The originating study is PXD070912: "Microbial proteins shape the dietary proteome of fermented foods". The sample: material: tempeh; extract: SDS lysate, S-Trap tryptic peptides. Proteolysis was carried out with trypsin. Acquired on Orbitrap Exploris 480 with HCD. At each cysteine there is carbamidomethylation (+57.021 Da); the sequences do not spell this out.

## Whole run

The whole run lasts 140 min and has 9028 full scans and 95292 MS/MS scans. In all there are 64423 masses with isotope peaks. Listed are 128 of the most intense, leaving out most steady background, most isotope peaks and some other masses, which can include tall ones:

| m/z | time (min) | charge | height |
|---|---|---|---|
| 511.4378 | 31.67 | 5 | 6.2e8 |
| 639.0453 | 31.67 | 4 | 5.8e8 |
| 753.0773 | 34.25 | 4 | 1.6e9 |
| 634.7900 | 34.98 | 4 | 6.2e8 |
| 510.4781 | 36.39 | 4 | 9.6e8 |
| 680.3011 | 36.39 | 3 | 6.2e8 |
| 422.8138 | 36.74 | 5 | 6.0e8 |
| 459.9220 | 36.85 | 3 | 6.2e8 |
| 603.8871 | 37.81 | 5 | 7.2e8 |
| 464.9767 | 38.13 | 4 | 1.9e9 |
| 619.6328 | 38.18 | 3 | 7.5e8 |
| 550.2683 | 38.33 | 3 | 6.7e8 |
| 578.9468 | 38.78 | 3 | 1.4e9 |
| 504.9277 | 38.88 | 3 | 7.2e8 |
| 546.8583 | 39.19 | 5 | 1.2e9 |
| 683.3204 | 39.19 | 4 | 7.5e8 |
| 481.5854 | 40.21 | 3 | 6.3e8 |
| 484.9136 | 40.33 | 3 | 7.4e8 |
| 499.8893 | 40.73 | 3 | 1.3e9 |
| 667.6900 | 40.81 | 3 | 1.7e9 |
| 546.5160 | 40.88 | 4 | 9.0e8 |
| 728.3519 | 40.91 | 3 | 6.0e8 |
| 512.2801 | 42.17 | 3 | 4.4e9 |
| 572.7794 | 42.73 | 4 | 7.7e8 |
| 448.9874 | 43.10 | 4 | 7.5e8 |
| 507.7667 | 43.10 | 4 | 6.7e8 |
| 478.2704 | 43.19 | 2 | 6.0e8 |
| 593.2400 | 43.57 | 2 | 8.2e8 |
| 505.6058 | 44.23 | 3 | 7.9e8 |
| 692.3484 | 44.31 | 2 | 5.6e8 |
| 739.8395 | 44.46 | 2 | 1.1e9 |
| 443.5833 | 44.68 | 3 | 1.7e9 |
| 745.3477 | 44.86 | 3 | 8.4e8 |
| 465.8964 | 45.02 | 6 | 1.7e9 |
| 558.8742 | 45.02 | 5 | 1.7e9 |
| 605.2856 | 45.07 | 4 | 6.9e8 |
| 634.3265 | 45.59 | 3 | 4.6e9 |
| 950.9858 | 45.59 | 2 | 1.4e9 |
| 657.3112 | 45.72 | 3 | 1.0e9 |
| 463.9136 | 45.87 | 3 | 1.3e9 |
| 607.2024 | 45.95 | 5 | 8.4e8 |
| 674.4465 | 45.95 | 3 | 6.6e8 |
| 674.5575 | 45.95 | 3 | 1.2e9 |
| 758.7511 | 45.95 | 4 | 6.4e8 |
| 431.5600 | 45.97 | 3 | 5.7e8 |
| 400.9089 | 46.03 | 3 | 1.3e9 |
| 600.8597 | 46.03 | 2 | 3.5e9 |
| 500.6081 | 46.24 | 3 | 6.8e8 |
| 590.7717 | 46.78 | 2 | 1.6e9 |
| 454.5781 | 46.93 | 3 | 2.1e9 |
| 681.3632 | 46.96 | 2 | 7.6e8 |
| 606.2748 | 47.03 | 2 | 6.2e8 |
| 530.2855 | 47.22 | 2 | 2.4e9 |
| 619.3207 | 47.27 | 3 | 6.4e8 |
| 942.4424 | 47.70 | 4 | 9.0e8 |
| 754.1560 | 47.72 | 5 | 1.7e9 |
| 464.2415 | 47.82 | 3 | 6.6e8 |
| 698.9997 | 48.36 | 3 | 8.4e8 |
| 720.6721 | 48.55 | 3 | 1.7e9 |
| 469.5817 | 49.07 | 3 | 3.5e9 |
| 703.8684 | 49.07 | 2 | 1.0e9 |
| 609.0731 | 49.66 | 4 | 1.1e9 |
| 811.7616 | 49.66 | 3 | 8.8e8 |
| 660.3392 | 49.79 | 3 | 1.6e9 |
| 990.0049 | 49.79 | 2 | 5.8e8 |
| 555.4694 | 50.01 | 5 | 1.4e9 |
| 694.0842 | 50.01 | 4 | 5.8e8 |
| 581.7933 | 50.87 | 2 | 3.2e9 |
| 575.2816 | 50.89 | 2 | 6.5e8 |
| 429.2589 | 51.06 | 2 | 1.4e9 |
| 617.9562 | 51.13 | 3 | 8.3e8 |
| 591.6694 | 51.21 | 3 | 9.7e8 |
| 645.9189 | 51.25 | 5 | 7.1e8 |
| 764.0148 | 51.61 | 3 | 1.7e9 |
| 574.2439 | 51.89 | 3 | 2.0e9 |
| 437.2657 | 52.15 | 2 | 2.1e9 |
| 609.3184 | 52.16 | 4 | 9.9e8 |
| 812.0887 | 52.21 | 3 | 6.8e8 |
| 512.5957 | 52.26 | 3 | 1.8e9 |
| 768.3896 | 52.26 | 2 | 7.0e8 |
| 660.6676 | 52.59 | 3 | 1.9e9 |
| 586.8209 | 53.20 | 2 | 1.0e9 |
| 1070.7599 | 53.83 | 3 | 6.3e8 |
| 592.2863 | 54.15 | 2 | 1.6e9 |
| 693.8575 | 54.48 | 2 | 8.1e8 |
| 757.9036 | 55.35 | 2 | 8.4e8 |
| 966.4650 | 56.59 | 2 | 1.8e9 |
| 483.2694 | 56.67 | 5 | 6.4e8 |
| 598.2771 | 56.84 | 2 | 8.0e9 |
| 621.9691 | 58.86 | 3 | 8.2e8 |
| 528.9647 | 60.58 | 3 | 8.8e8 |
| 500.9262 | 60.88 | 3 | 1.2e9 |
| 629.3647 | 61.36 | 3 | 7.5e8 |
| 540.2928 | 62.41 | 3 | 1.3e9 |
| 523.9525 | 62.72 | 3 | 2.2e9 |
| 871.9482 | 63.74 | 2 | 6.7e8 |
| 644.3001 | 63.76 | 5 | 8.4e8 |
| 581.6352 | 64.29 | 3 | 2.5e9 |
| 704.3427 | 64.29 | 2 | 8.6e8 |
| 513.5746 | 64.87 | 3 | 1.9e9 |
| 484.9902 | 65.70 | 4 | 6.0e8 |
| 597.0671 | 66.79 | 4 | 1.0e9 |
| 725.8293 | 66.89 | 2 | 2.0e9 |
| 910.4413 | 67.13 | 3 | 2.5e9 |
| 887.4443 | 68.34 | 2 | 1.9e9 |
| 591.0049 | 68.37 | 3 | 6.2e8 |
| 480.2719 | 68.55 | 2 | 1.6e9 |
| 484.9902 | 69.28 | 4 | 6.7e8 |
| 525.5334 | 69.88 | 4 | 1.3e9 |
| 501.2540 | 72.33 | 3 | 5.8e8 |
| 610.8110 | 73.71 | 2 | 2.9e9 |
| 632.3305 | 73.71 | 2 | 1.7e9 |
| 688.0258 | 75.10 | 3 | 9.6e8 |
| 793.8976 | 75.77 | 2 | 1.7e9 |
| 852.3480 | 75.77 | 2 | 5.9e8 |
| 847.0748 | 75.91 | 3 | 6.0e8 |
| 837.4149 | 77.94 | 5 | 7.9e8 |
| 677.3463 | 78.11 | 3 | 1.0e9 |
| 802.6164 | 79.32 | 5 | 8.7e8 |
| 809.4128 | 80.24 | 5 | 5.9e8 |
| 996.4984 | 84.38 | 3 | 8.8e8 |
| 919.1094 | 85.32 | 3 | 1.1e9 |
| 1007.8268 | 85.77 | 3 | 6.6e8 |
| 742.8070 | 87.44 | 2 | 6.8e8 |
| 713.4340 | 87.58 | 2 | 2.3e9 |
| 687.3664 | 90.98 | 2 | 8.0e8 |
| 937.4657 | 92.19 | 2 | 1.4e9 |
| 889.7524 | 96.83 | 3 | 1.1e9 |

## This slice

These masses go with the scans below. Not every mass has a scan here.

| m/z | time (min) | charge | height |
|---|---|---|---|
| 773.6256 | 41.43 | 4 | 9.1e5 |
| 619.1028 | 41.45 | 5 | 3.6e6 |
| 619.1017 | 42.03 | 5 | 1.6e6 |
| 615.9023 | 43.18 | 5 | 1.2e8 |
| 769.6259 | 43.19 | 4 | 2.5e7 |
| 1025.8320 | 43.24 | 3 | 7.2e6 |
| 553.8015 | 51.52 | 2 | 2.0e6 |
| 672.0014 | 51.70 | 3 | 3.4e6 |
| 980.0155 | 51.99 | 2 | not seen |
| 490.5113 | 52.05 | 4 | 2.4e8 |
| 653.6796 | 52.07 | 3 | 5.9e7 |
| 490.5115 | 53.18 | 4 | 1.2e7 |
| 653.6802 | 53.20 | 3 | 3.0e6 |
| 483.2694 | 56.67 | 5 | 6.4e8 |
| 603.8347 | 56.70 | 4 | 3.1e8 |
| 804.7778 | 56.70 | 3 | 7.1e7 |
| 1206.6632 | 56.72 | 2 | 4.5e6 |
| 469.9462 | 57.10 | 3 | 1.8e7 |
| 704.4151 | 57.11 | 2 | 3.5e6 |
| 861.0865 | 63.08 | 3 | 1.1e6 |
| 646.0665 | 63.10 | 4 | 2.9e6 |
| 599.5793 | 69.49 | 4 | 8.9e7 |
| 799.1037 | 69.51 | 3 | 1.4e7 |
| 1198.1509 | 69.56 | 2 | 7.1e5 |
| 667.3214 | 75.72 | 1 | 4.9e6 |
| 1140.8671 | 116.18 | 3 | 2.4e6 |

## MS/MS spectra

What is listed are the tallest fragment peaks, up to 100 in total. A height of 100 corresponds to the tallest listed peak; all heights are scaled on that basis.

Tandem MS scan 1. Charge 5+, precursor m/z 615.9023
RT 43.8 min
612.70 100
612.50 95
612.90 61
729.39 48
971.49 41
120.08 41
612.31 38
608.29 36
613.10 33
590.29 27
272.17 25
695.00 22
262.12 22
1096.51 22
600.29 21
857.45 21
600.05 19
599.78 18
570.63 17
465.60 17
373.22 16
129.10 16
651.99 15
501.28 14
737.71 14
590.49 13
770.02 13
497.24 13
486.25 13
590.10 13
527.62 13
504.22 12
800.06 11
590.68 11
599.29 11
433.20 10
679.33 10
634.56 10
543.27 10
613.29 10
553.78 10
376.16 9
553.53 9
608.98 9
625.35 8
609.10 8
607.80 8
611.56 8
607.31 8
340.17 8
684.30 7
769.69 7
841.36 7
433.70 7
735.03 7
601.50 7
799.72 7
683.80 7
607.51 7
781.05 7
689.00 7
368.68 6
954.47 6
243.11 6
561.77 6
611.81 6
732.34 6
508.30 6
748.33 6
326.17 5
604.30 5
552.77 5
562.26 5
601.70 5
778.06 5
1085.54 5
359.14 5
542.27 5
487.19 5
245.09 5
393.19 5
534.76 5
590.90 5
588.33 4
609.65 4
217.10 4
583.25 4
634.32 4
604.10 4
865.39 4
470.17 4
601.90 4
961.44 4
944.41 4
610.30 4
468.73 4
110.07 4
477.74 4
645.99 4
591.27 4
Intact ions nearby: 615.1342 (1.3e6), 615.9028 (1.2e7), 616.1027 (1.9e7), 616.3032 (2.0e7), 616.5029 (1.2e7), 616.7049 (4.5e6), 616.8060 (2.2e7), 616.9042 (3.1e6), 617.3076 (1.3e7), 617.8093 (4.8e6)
What it could be:
- ERQQHGEKEEDEGEQPRPFPFPRPR | secure, 99%
Fragment annotation: 272.17 [y2+], 465.60 [y11+++], 527.62 [y13+++], 570.63 [y14+++], 608.98 [y15+++], 651.99 [y16+++], 695.00 [y17+++], 737.71 [y18+++], 799.72 [y20+++], 542.27 [b4+], 679.33 [b5+], 340.17 [b5++], 368.68 [b6++], 865.39 [b7+], 433.20 [b7++], 497.24 [b8++], 561.77 [b9++], 683.80 [b11++], 748.33 [b12++], 841.36 [b14++], 769.69 [b19+++], 508.30 [y4-NH3+], 625.35 [y10-NH3++], 552.77 [b9-H2O++], 612.31 [prec-H2O^5], 612.50 [prec-NH3^5], 110.07 [imm H], 120.08 [imm F], 612.70 [prec-NH3^5 M+1], 612.90 [prec-NH3^5 M+2], 613.10 [prec-NH3^5 M+3], 684.30 [b11++ M+1], 770.02 [b19+++ M+1], 800.06 [y20+++ M+1]

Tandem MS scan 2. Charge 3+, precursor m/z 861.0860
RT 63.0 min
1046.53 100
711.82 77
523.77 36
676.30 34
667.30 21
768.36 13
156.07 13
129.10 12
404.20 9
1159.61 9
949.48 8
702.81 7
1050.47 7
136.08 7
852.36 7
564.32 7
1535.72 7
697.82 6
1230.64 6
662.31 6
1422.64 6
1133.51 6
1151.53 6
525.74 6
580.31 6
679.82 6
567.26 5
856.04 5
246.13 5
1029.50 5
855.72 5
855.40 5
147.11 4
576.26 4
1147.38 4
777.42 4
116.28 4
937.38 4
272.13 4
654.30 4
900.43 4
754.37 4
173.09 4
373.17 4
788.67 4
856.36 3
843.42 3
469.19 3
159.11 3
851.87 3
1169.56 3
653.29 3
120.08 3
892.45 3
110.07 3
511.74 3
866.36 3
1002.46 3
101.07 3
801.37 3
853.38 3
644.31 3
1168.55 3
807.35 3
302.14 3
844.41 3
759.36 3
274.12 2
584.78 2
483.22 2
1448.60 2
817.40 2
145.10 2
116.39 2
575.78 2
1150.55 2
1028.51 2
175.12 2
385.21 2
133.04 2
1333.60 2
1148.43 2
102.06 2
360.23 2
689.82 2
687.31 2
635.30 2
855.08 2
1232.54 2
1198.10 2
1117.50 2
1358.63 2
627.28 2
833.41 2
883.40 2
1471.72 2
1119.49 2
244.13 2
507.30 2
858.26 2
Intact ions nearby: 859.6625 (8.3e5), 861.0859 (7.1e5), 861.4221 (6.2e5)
What it could be:
- FVEMHHEALQEALPGDNVGFNVK | secure, 99%
Fragment annotation: 147.11 [y1+], 360.23 [y3+], 507.30 [y4+], 564.32 [y5+], 777.42 [y7+], 892.45 [y8+], 949.48 [y9+], 1046.53 [y10+], 523.77 [y10++], 1159.61 [y11+], 580.31 [y11++], 1230.64 [y12+], 676.30 [b11++], 1422.64 [b12+], 711.82 [b12++], 1535.72 [b13+], 768.36 [b13++], 1168.55 [b21++], 129.10 [y1-H2O+], 1028.51 [y10-H2O+], 1029.50 [y10-NH3+], 1333.60 [b11-H2O+], 667.30 [b11-H2O++], 702.81 [b12-H2O++], 759.36 [b13-H2O++], 855.08 [prec-H2O+++], 855.40 [prec-NH3+++], 483.22 [internal-PGDNV], 101.07 [imm Q], 102.06 [imm E], 110.07 [imm H], 120.08 [imm F]

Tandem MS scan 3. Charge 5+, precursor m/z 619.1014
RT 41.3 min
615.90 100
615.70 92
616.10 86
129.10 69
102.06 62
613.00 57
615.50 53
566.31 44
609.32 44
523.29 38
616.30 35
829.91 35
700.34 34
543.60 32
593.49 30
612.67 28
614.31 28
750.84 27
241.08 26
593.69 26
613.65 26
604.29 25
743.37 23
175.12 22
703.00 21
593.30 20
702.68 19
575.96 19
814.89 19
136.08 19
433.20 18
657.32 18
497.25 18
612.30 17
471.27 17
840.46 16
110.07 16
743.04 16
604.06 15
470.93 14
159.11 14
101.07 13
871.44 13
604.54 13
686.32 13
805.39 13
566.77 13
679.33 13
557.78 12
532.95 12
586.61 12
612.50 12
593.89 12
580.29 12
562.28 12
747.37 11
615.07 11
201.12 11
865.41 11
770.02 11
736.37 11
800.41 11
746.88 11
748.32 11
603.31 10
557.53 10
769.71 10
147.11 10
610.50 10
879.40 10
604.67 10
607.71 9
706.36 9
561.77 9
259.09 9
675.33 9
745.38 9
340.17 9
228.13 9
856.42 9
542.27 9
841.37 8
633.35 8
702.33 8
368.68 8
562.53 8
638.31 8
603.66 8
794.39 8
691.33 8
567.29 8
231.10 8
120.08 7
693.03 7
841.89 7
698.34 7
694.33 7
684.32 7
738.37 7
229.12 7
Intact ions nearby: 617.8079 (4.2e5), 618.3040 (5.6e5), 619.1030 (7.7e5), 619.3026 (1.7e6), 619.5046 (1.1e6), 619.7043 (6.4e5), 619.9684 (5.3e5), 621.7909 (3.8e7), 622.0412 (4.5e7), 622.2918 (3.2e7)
What it could be:
- ERQQHGEKEEDEGEQPRPFP(+15.99)FPRPR | outside chance, 5%
- ERQQHGEKEEDEGEQPRPFPFP(+15.99)RPR | outside chance, 5%
- ERQQHGEKEEDEGEQPRPFPFPRP(+15.99)R | outside chance, 5%
- ERQQHGEKEEDEGEQP(+15.99)RPFPFPRPR | outside chance, 5%
The site of the modification is ambiguous.
Fragment annotation for the first candidate: 175.12 [y1+], 470.93 [y11+++], 532.95 [y13+++], 575.96 [y14+++], 614.31 [y15+++], 657.32 [y16+++], 700.34 [y17+++], 743.04 [y18+++], 542.27 [b4+], 679.33 [b5+], 340.17 [b5++], 368.68 [b6++], 865.41 [b7+], 433.20 [b7++], 497.25 [b8++], 561.77 [b9++], 748.32 [b12++], 633.35 [y10-NH3++], 102.06 [a1+], 615.50 [prec-H2O^5], 615.70 [prec-NH3^5], 101.07 [imm Q], 110.07 [imm H], 120.08 [imm F], 471.27 [y11+++ M+1], 562.28 [b9++ M+1], 615.90 [prec-NH3^5 M+1], 616.10 [prec-NH3^5 M+2], 616.30 [prec-NH3^5 M+3], 743.37 [y18+++ M+1]

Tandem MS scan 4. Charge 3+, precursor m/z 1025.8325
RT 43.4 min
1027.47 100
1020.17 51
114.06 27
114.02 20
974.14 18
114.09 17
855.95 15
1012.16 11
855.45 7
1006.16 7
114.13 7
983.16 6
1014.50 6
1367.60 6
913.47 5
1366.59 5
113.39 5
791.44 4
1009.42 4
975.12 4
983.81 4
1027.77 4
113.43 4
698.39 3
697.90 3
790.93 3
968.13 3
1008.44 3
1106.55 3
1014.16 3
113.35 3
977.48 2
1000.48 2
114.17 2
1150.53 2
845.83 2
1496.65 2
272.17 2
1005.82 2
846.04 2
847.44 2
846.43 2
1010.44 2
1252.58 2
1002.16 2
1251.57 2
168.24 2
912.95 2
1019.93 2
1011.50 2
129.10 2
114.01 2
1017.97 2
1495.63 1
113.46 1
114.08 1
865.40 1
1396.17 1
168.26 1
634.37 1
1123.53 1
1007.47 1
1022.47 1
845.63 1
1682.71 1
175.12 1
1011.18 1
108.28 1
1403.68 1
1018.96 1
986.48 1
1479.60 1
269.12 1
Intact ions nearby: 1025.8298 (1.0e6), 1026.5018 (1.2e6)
What it could be:
- ERQQHGEKEEDEGEQPRPFPFPRPR | probable, 90%
Fragment annotation: 175.12 [y1+], 272.17 [y2+], 697.90 [y11++], 790.93 [y13++], 855.45 [y14++], 912.95 [y15++], 977.48 [y16++], 865.40 [b7+], 1251.57 [b10+], 1366.59 [b11+], 1495.63 [b12+], 846.43 [y14-H2O++], 269.12 [b2-NH3+], 1020.17 [prec-NH3+++], 791.44 [y13++ M+1], 1252.58 [b10+ M+1], 1367.60 [b11+ M+1]

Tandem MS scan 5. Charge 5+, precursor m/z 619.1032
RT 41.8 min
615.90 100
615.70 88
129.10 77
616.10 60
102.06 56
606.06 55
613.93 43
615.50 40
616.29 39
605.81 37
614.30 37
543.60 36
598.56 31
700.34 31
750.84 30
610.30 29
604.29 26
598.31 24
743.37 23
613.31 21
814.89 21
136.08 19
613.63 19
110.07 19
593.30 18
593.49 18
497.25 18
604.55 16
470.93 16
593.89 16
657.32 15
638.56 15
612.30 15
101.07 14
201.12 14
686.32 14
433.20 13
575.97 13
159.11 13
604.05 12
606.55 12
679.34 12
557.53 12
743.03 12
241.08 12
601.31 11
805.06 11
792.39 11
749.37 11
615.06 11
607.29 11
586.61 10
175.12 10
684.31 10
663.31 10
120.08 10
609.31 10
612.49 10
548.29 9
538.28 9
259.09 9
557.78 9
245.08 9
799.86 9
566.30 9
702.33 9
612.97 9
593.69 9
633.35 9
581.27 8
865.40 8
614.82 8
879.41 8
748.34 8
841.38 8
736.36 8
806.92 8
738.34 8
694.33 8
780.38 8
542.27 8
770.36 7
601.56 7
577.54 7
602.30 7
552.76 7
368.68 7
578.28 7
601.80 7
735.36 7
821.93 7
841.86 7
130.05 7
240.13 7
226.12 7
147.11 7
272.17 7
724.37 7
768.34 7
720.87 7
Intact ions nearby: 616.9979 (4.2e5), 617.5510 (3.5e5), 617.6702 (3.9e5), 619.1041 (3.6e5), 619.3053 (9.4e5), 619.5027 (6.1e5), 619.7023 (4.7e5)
What it could be:
- ERQQHGEKEEDEGEQPRPFP(+15.99)FPRPR | outside chance, 15%
- ERQQHGEKEEDEGEQPRPFPFP(+15.99)RPR | outside chance, 15%
- ERQQHGEKEEDEGEQP(+15.99)RPFPFPRPR | outside chance, 15%
- ERQQHGEKEEDEGEQPRP(+15.99)FPFPRPR | outside chance, 15%
The site of the modification is ambiguous.
Fragment annotation for the first candidate: 175.12 [y1+], 272.17 [y2+], 470.93 [y11+++], 575.97 [y14+++], 614.30 [y15+++], 657.32 [y16+++], 700.34 [y17+++], 743.03 [y18+++], 805.06 [y20+++], 542.27 [b4+], 679.34 [b5+], 736.36 [b6+], 368.68 [b6++], 865.40 [b7+], 433.20 [b7++], 497.25 [b8++], 748.34 [b12++], 633.35 [y10-NH3++], 552.76 [b9-H2O++], 102.06 [a1+], 615.50 [prec-H2O^5], 615.70 [prec-NH3^5], 602.30 [internal-PFP(+15.99)FP], 101.07 [imm Q], 110.07 [imm H], 120.08 [imm F], 615.90 [prec-NH3^5 M+1], 616.10 [prec-NH3^5 M+2], 616.29 [prec-NH3^5 M+3], 743.37 [y18+++ M+1]

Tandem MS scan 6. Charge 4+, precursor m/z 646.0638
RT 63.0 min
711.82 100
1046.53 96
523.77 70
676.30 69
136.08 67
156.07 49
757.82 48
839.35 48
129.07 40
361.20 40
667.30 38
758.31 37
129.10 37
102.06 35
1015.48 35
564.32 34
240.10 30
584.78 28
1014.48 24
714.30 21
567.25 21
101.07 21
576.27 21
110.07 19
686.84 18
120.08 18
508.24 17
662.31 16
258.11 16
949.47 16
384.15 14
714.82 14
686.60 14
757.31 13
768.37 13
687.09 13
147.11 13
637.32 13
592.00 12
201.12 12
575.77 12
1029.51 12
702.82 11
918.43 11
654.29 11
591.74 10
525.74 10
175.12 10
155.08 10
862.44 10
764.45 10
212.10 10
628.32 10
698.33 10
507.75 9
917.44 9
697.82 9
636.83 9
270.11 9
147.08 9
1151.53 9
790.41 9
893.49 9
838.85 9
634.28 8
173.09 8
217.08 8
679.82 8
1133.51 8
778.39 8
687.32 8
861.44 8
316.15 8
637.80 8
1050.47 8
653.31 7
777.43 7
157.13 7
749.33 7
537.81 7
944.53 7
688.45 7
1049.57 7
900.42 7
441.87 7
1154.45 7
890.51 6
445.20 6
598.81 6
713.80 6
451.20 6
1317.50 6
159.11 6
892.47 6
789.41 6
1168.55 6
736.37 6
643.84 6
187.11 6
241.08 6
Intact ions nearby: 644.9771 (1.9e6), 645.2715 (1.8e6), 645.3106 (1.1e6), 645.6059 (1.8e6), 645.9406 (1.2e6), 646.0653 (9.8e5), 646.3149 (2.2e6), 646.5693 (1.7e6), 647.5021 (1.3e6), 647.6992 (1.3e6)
Same neutral mass as scan 2, in a different charge state and at about the same time. Recurring here: that scan's b21++, y1+, y5+, y7+, y8+, y9+, y10+ and y10++.
What it could be:
- FVEMHHEALQEALPGDNVGFNVK | probable, 90%
Fragment annotation: 147.11 [y1+], 564.32 [y5+], 777.43 [y7+], 892.47 [y8+], 949.47 [y9+], 1046.53 [y10+], 523.77 [y10++], 676.30 [b11++], 451.20 [b11+++], 711.82 [b12++], 768.37 [b13++], 1168.55 [b21++], 129.10 [y1-H2O+], 1029.51 [y10-NH3+], 667.30 [b11-H2O++], 702.82 [b12-H2O++], 270.11 [internal-PGD], 384.15 [internal-PGDN], 101.07 [imm Q], 102.06 [imm E], 110.07 [imm H], 120.08 [imm F]

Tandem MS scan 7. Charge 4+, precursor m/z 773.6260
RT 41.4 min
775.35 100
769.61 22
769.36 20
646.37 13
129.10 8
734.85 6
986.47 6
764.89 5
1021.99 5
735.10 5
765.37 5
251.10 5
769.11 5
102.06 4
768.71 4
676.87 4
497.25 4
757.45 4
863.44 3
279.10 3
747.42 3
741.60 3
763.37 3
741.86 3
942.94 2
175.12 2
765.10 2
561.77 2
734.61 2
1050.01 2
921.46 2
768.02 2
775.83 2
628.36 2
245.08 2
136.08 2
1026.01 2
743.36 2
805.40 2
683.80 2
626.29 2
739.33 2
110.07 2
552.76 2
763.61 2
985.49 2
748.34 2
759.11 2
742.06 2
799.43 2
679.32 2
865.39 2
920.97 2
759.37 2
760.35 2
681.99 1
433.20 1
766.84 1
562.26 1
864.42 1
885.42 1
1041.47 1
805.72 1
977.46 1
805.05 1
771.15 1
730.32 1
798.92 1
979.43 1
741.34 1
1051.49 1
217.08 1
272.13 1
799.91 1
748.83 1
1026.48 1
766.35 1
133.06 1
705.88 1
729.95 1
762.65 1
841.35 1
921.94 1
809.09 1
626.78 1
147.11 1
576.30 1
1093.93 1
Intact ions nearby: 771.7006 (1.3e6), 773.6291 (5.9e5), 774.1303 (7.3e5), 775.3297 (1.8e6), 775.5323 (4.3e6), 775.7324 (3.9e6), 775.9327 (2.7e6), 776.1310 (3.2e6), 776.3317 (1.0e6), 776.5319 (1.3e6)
What it could be:
- ERQQHGEKEEDEGEQPRPFP(+15.99)FPRPR | outside chance, 5%
- ERQQHGEKEEDEGEQPRPFPFP(+15.99)RPR | outside chance, 5%
- ERQQHGEKEEDEGEQPRPFPFPRP(+15.99)R | outside chance, 5%
- ERQQHGEKEEDEGEQP(+15.99)RPFPFPRPR | outside chance, 5%
The site of the modification is ambiguous.
Fragment annotation for the first candidate: 175.12 [y1+], 798.92 [y13++], 863.44 [y14++], 920.97 [y15++], 985.49 [y16++], 1050.01 [y17++], 805.05 [y20+++], 679.32 [b5+], 865.39 [b7+], 433.20 [b7++], 497.25 [b8++], 561.77 [b9++], 626.29 [b10++], 683.80 [b11++], 748.34 [b12++], 841.35 [b14++], 1041.47 [y17-NH3++], 552.76 [b9-H2O++], 739.33 [b12-H2O++], 102.06 [a1+], 769.11 [prec-H2O++++], 769.36 [prec-NH3++++], 110.07 [imm H], 769.61 [prec-NH3++++ M+1]

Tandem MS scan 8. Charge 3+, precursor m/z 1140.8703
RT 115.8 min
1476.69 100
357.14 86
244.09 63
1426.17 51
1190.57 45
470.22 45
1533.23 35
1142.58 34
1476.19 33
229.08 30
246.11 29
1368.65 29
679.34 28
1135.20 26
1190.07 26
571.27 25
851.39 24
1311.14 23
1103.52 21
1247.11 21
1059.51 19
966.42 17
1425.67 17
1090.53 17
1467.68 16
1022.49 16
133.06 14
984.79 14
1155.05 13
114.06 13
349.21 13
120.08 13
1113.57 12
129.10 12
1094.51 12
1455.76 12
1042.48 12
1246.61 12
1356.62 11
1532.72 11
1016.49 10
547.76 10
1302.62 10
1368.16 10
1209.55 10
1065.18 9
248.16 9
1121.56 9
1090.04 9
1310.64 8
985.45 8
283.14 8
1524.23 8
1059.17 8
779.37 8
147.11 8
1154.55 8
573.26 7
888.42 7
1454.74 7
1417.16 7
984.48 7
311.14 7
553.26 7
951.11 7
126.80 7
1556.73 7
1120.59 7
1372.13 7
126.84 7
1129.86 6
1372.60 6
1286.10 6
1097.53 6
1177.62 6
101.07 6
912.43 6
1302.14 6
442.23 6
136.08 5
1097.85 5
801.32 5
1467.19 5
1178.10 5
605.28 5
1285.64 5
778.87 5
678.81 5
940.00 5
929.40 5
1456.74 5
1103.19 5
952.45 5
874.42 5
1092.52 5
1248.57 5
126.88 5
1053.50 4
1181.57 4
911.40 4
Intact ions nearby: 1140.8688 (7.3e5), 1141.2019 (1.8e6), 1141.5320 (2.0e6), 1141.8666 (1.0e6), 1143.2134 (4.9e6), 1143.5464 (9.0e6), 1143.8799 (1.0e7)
What it could be:
- (+42.01)-ADQLTDDQIAEFKEAFSLFDKDGDGCITTK | secure, 99%
Fragment annotation: 147.11 [y1+], 248.16 [y2+], 349.21 [y3+], 679.34 [y6+], 851.39 [y8+], 966.42 [y9+], 1094.51 [y10+], 547.76 [y10++], 1209.55 [y11+], 605.28 [y11++], 1356.62 [y12+], 678.81 [y12++], 1556.73 [y14+], 778.87 [y14++], 952.45 [y17++], 1016.49 [y18++], 1090.04 [y19++], 1154.55 [y20++], 1190.07 [y21++], 1246.61 [y22++], 1310.64 [y23++], 1368.16 [y24++], 1425.67 [y25++], 1476.19 [y26++], 1532.72 [y27++], 114.06 [b1+], 229.08 [b2+], 357.14 [b3+], 470.22 [b4+], 571.27 [b5+], 801.32 [b7+], 929.40 [b8+], 1042.48 [b9+], 129.10 [y1-H2O+], 1181.57 [y21-NH3++], 1302.14 [y23-NH3++], 1417.16 [y25-NH3++], 1467.19 [y26-H2O++], 1467.68 [y26-NH3++], 1524.23 [y27-NH3++], 553.26 [b5-H2O+], 1372.60 [b12-NH3+], 1097.53 [b19-H2O++], 1155.05 [b20-H2O++], 442.23 [a4+], 1135.20 [prec-NH3+++], 244.09 [internal-DQ], 101.07 [imm Q], 120.08 [imm F], 779.37 [y14++ M+1], 1190.57 [y21++ M+1], 1247.11 [y22++ M+1], 1311.14 [y23++ M+1], 1368.65 [y24++ M+1], 1426.17 [y25++ M+1], 1476.69 [y26++ M+1], 1533.23 [y27++ M+1]

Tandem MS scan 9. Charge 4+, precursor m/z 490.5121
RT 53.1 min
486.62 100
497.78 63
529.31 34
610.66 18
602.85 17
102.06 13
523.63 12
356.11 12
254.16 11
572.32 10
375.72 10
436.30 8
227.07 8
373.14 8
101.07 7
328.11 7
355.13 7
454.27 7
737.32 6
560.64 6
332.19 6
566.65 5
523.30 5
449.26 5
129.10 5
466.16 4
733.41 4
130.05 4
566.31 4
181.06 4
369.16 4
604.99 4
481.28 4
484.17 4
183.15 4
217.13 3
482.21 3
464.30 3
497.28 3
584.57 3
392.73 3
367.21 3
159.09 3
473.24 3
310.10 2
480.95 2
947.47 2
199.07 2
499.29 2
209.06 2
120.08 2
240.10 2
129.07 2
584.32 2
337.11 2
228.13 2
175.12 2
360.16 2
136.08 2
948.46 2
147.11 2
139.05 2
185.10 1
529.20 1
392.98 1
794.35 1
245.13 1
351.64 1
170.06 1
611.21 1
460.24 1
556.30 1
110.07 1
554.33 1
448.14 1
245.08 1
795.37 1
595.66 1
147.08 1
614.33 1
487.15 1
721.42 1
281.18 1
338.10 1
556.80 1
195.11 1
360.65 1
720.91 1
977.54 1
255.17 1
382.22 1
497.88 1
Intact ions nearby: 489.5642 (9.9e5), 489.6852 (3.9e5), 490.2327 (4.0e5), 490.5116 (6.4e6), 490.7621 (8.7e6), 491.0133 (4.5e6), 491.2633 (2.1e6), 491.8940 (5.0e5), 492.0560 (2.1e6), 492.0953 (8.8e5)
What it could be:
- EDEQPRPIPFPRPQPR | secure, 99%
Fragment annotation: 175.12 [y1+], 497.28 [y4+], 375.72 [y6++], 449.26 [y7++], 497.78 [y8++], 332.19 [y8+++], 554.33 [y9++], 602.85 [y10++], 454.27 [y11+++], 486.62 [y12+++], 529.31 [y13+++], 572.32 [y14+++], 610.66 [y15+++], 245.08 [b2+], 254.16 [y2-H2O+], 382.22 [y3-H2O+], 733.41 [y6-NH3+], 367.21 [y6-NH3++], 977.54 [y8-NH3+], 720.91 [y12-NH3++], 227.07 [b2-H2O+], 356.11 [b3-H2O+], 484.17 [b4-H2O+], 737.32 [b6-H2O+], 369.16 [b6-H2O++], 102.06 [a1+], 217.13 [internal-PF-CO], 245.13 [internal-PF], 355.13 [internal-DEQ-H2O], 373.14 [internal-DEQ], 464.30 [internal-PRPI], 101.07 [imm Q], 120.08 [imm F], 721.42 [y12-NH3++ M+1]

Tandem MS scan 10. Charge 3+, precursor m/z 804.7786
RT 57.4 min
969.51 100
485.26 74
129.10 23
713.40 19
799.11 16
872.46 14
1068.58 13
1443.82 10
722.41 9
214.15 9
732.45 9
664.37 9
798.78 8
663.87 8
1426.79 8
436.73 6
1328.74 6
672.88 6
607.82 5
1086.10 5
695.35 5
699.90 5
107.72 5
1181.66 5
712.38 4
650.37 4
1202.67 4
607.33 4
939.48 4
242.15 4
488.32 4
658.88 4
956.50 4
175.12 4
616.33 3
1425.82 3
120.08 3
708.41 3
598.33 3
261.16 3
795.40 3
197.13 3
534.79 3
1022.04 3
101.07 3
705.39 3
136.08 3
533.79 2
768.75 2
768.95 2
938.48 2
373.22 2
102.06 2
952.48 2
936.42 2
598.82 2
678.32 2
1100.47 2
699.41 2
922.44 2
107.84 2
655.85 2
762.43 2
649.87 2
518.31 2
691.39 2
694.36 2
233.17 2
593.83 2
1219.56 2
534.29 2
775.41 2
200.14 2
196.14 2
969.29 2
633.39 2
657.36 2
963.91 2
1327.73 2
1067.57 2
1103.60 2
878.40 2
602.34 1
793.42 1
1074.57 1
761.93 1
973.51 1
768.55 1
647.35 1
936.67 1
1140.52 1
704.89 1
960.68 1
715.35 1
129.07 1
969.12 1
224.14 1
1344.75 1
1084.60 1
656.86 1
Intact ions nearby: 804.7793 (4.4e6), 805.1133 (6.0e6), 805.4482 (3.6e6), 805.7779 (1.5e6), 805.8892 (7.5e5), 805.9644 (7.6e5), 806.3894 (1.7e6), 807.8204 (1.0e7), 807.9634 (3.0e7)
What it could be:
- QIKNNNPFKFLVPPQESQKR | secure, 99%
Fragment annotation: 175.12 [y1+], 518.31 [y4+], 647.35 [y5+], 775.41 [y6+], 872.46 [y7+], 436.73 [y7++], 969.51 [y8+], 485.26 [y8++], 1068.58 [y9+], 534.79 [y9++], 1181.66 [y10+], 1328.74 [y11+], 1022.04 [y17++], 1086.10 [y18++], 242.15 [b2+], 598.33 [b5+], 712.38 [b6+], 956.50 [b8+], 1084.60 [b9+], 616.33 [b10++], 1344.75 [b11+], 672.88 [b11++], 1443.82 [b12+], 722.41 [b12++], 952.48 [y8-NH3+], 224.14 [b2-H2O+], 694.36 [b6-H2O+], 695.35 [b6-NH3+], 938.48 [b8-H2O+], 939.48 [b8-NH3+], 1067.57 [b9-NH3+], 533.79 [b9-H2O++], 534.29 [b9-NH3++], 607.33 [b10-H2O++], 607.82 [b10-NH3++], 1327.73 [b11-NH3+], 663.87 [b11-H2O++], 664.37 [b11-NH3++], 1426.79 [b12-NH3+], 713.40 [b12-H2O++], 761.93 [b13-H2O++], 101.07 [a1+], 214.15 [a2+], 798.78 [prec-H2O+++], 799.11 [prec-NH3+++], 197.13 [internal-VP], 233.17 [internal-FL-CO], 261.16 [internal-FL], 373.22 [internal-PFK], 488.32 [internal-KFLV], 732.45 [internal-PFKFLV], 102.06 [imm E], 120.08 [imm F], 762.43 [b13-H2O++ M+1]

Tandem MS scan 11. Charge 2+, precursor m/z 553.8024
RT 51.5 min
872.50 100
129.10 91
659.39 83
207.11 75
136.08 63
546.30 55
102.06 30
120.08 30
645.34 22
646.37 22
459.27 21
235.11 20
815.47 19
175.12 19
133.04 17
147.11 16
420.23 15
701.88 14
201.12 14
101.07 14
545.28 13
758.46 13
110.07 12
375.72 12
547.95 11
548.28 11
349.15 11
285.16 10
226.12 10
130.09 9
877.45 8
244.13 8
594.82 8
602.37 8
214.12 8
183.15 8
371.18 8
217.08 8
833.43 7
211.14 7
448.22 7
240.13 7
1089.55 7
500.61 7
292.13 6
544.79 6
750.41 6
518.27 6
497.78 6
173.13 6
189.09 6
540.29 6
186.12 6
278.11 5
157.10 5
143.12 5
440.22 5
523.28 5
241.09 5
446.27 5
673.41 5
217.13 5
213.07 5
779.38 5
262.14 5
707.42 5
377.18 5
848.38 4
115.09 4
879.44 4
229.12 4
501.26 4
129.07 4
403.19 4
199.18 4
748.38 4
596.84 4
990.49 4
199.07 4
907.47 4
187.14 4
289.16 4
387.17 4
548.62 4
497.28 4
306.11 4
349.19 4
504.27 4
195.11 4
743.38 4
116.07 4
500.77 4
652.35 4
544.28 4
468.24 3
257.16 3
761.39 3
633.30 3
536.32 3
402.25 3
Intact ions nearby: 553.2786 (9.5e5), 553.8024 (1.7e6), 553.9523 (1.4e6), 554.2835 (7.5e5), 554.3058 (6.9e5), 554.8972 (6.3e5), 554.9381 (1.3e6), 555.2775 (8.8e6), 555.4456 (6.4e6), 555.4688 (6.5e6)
What it could be:
- AYGGVLSGGAVR | secure, 99%
Fragment annotation: 175.12 [y1+], 402.25 [y4+], 459.27 [y5+], 546.30 [y6+], 659.39 [y7+], 758.46 [y8+], 815.47 [y9+], 872.50 [y10+], 235.11 [b2+], 292.13 [b3+], 448.22 [b5+], 257.16 [y2-NH3+], 207.11 [a2+], 420.23 [a5+], 101.07 [internal-GA-CO], 129.07 [internal-GA], 129.10 [internal-GV-CO], 157.10 [internal-GV], 173.13 [internal-LS-CO], 201.12 [internal-LS], 214.12 [internal-GGV], 278.11 [internal-YGG], 285.16 [internal-GGAV], 377.18 [internal-YGGV], 136.08 [imm Y]

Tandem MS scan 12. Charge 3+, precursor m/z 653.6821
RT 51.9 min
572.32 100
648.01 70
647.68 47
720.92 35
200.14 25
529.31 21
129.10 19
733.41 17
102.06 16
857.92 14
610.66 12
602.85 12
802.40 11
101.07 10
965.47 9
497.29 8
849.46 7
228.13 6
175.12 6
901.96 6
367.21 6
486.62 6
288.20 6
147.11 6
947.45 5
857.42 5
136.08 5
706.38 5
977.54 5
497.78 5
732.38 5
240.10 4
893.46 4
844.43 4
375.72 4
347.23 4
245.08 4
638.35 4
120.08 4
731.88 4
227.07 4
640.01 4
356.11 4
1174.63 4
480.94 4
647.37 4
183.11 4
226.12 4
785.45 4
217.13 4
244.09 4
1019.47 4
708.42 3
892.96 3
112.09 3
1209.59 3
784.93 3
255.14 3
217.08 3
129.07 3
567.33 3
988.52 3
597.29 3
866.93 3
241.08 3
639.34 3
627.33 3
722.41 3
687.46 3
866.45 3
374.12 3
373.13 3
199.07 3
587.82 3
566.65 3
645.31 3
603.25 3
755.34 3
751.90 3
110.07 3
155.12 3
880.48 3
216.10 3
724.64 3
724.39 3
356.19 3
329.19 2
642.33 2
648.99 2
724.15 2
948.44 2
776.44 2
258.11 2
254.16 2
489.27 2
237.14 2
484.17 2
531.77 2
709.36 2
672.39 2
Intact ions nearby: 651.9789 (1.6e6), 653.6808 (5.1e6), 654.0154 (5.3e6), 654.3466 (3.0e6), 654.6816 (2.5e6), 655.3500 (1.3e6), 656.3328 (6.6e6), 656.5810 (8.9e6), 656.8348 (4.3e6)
The same neutral mass as scan 9, in a different charge state. The peaks in common include that scan's y1+, y4+, y6++, y8++, y10++, y13+++, y14+++ and y15+++.
What it could be:
- EDEQPRPIPFPRPQPR | secure, 99%
Fragment annotation: 175.12 [y1+], 497.29 [y4+], 375.72 [y6++], 497.78 [y8++], 602.85 [y10++], 529.31 [y13+++], 572.32 [y14+++], 610.66 [y15+++], 245.08 [b2+], 374.12 [b3+], 755.34 [b6+], 965.47 [b8+], 531.77 [b9++], 1209.59 [b10+], 731.88 [b12++], 844.43 [b14++], 892.96 [b15++], 254.16 [y2-H2O+], 255.14 [y2-NH3+], 733.41 [y6-NH3+], 367.21 [y6-NH3++], 880.48 [y7-NH3+], 977.54 [y8-NH3+], 489.27 [y8-NH3++], 672.39 [y11-NH3++], 720.92 [y12-NH3++], 784.93 [y13-NH3++], 849.46 [y14-NH3++], 227.07 [b2-H2O+], 356.11 [b3-H2O+], 484.17 [b4-H2O+], 947.45 [b8-H2O+], 948.44 [b8-NH3+], 645.31 [b11-NH3++], 102.06 [a1+], 217.08 [a2+], 647.68 [prec-H2O+++], 648.01 [prec-NH3+++], 226.12 [internal-QP], 240.10 [internal-EQ-H2O], 258.11 [internal-EQ], 708.42 [internal-PRPIPF], 101.07 [imm Q], 112.09 [imm R-NH3], 120.08 [imm F], 732.38 [b12++ M+1], 893.46 [b15++ M+1]

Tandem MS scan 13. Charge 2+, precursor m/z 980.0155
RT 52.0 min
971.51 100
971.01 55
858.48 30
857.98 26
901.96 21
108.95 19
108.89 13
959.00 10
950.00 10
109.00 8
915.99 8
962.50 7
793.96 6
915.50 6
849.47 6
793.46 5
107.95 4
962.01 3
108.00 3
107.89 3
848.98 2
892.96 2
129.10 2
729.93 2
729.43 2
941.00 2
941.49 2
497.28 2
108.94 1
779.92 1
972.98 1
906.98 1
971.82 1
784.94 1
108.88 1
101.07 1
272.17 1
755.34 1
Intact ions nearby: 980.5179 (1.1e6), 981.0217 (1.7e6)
The same neutral mass as scan 12, in a different charge state and at about the same time. The peaks in common include scan 12's b6+, b15++ and y4+.
What it could be:
- EDEQPRPIPFPRPQPR | secure, 99%
Fragment annotation: 272.17 [y2+], 497.28 [y4+], 729.43 [y12++], 793.46 [y13++], 857.98 [y14++], 915.50 [y15++], 755.34 [b6+], 892.96 [b15++], 784.94 [y13-NH3++], 848.98 [y14-H2O++], 849.47 [y14-NH3++], 906.98 [y15-NH3++], 971.01 [prec-H2O++], 971.51 [prec-NH3++], 101.07 [imm Q], 729.93 [y12++ M+1], 793.96 [y13++ M+1], 858.48 [y14++ M+1], 915.99 [y15++ M+1]

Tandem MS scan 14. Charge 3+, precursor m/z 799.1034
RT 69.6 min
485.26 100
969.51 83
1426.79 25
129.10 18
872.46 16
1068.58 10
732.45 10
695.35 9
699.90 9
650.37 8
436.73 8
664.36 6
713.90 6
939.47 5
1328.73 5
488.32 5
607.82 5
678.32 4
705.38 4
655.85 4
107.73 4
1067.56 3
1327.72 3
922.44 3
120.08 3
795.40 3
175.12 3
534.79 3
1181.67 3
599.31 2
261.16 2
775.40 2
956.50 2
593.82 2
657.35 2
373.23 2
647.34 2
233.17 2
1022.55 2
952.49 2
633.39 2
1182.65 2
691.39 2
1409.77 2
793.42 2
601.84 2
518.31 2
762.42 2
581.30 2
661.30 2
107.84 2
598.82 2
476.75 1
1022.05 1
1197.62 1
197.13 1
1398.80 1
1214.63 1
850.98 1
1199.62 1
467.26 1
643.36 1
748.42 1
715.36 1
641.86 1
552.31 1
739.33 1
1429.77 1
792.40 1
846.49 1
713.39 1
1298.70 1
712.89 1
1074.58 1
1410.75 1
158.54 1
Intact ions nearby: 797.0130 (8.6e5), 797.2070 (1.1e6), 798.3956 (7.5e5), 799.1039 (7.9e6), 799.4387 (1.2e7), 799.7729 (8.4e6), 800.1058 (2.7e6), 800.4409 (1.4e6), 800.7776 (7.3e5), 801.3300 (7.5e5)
Against scan 10, this peptide measures about 17.03 Da lighter. Recurring here: that scan's y7++, y8+, y8++, y9+, y9++, y10+, y11+ and y17++. Shifted by that mass, divided by the ion's charge: that scan's b5+ to 581.30, b6+ to 695.35, b8+ to 939.47, b9+ to 1067.56, b10++ to 607.82.
What it could be:
- (-17.03)-QIKNNNPFKFLVPPQESQKR | secure, 99%
Fragment annotation: 175.12 [y1+], 518.31 [y4+], 647.34 [y5+], 775.40 [y6+], 872.46 [y7+], 436.73 [y7++], 969.51 [y8+], 485.26 [y8++], 1068.58 [y9+], 534.79 [y9++], 1181.67 [y10+], 1328.73 [y11+], 850.98 [y14++], 1022.05 [y17++], 467.26 [b4+], 581.30 [b5+], 695.35 [b6+], 792.40 [b7+], 939.47 [b8+], 1067.56 [b9+], 1214.63 [b10+], 607.82 [b10++], 1327.72 [b11+], 664.36 [b11++], 1426.79 [b12+], 713.90 [b12++], 762.42 [b13++], 952.49 [y8-NH3+], 476.75 [y8-NH3++], 956.50 [y16-NH3++], 678.32 [b6-NH3+], 922.44 [b8-NH3+], 1197.62 [b10-NH3+], 598.82 [b10-H2O++], 599.31 [b10-NH3++], 655.85 [b11-NH3++], 1409.77 [b12-NH3+], 705.38 [b12-NH3++], 197.13 [a2+], 1398.80 [a12+], 793.42 [prec-NH3+++], 233.17 [internal-FL-CO], 261.16 [internal-FL], 373.23 [internal-PFK], 488.32 [internal-KFLV], 732.45 [internal-PFKFLV], 120.08 [imm F], 1022.55 [y17++ M+1]

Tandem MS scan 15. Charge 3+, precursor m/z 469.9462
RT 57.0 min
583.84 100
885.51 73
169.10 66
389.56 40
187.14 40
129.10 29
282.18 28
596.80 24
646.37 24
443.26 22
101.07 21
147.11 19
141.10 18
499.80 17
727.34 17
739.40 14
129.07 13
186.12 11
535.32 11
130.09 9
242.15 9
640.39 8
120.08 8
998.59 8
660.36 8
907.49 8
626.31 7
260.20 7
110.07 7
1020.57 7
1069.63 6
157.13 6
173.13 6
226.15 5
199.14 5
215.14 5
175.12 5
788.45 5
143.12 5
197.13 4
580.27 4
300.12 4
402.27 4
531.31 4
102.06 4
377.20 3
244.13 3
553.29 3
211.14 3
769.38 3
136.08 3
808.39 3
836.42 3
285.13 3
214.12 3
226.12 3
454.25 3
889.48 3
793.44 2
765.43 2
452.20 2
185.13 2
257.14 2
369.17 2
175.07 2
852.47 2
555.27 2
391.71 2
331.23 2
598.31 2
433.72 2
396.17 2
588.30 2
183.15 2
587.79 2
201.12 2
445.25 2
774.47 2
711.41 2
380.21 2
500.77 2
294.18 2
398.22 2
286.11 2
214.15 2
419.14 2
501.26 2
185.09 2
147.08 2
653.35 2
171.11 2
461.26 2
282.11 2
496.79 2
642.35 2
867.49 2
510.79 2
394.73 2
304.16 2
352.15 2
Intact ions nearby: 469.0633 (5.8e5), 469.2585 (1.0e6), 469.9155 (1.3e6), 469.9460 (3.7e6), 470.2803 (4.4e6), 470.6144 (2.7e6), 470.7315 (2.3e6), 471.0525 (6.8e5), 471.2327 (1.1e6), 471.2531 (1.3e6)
What it could be:
- GAIPALPKEEAALK | secure, 99%
Fragment annotation: 147.11 [y1+], 260.20 [y2+], 331.23 [y3+], 402.27 [y4+], 531.31 [y5+], 660.36 [y6+], 788.45 [y7+], 394.73 [y7++], 885.51 [y8+], 443.26 [y8++], 998.59 [y9+], 499.80 [y9++], 1069.63 [y10+], 535.32 [y10++], 583.84 [y11++], 389.56 [y11+++], 640.39 [y12++], 129.07 [b2+], 242.15 [b3+], 129.10 [y1-H2O+], 130.09 [y1-NH3+], 642.35 [y6-H2O+], 867.49 [y8-H2O+], 101.07 [a2+], 214.15 [a3+], 141.10 [internal-PA-CO], 157.13 [internal-AI-CO], 169.10 [internal-PA], 183.15 [internal-IP-CO], 185.13 [internal-AI], 211.14 [internal-IP], 226.15 [internal-PK], 282.18 [internal-AIP], 555.27 [internal-PKEEA], 626.31 [internal-PKEEAA], 102.06 [imm E]

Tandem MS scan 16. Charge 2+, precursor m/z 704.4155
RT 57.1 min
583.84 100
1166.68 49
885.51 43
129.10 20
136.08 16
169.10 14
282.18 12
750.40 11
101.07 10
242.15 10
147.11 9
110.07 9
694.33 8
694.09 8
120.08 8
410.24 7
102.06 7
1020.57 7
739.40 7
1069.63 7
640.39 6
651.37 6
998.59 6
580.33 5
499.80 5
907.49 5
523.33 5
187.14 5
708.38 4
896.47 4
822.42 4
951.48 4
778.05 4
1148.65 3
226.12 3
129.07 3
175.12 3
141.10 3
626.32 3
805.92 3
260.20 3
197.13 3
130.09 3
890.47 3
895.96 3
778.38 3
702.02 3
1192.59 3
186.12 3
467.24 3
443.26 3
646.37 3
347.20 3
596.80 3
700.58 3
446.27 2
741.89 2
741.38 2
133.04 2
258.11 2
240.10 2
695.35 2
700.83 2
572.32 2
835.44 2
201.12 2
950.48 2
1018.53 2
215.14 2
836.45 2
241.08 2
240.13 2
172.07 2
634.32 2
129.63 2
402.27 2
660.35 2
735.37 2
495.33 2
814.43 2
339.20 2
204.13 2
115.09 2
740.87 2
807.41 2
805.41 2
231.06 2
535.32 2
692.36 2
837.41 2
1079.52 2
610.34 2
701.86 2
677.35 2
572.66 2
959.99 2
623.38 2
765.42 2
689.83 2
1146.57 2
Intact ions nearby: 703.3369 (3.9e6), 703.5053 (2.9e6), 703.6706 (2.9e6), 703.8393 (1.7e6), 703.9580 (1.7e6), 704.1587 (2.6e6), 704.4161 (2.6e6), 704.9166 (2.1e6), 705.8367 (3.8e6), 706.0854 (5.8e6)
Same neutral mass as scan 15, at another charge and at about the same time. Recurring here: scan 15's y8+, y8++, y9+, y9++, y10+, y10++, y11++ and y12++.
What it could be:
- GAIPALPKEEAALK | secure, 99%
Fragment annotation: 147.11 [y1+], 260.20 [y2+], 402.27 [y4+], 885.51 [y8+], 443.26 [y8++], 998.59 [y9+], 499.80 [y9++], 1069.63 [y10+], 535.32 [y10++], 1166.68 [y11+], 583.84 [y11++], 640.39 [y12++], 129.07 [b2+], 242.15 [b3+], 339.20 [b4+], 410.24 [b5+], 523.33 [b6+], 129.10 [y1-H2O+], 130.09 [y1-NH3+], 101.07 [a2+], 495.33 [a6+], 141.10 [internal-PA-CO], 169.10 [internal-PA], 282.18 [internal-AIP], 626.32 [internal-PKEEAA], 102.06 [imm E]
Probably mixed in: RFYLAGNQEQEFLQYQPQKQQGGTQSQKGK/5 at m/z 703.76, with 204.13 [y2+], 467.24 [b3+], 580.33 [b4+], 651.37 [b5+], 708.38 [b6+], 822.42 [b7+], 890.47 [y9+], 950.48 [b8+], 1018.53 [y10+], 1079.52 [b9+]

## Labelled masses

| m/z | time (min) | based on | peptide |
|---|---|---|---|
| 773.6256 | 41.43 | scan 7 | ERQQHGEKEEDEGEQPRPFP(+15.99)FPRPR (only a guess) |
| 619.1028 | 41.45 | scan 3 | ERQQHGEKEEDEGEQPRPFP(+15.99)FPRPR (only a guess) |
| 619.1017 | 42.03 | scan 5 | ERQQHGEKEEDEGEQPRPFP(+15.99)FPRPR (only a guess) |
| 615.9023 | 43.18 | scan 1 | ERQQHGEKEEDEGEQPRPFPFPRPR |
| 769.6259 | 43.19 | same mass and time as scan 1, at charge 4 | ERQQHGEKEEDEGEQPRPFPFPRPR |
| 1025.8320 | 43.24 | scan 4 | ERQQHGEKEEDEGEQPRPFPFPRPR |
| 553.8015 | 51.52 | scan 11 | AYGGVLSGGAVR |
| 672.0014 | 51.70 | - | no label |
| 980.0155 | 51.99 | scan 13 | EDEQPRPIPFPRPQPR |
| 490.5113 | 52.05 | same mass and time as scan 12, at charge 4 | EDEQPRPIPFPRPQPR |
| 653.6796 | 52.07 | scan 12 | EDEQPRPIPFPRPQPR |
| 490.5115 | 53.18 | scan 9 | EDEQPRPIPFPRPQPR |
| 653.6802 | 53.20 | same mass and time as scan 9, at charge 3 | EDEQPRPIPFPRPQPR |
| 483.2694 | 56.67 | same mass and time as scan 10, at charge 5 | QIKNNNPFKFLVPPQESQKR |
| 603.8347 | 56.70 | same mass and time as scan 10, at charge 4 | QIKNNNPFKFLVPPQESQKR |
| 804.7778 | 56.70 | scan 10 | QIKNNNPFKFLVPPQESQKR |
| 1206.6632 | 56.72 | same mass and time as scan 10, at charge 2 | QIKNNNPFKFLVPPQESQKR |
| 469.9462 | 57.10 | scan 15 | GAIPALPKEEAALK |
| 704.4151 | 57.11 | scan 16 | GAIPALPKEEAALK |
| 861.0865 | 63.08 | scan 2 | FVEMHHEALQEALPGDNVGFNVK |
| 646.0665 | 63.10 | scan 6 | FVEMHHEALQEALPGDNVGFNVK |
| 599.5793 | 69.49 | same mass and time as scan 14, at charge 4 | (-17.03)-QIKNNNPFKFLVPPQESQKR |
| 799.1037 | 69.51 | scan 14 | (-17.03)-QIKNNNPFKFLVPPQESQKR |
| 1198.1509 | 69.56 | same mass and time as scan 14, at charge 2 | (-17.03)-QIKNNNPFKFLVPPQESQKR |
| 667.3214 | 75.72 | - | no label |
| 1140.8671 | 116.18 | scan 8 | (+42.01)-ADQLTDDQIAEFKEAFSLFDKDGDGCITTK |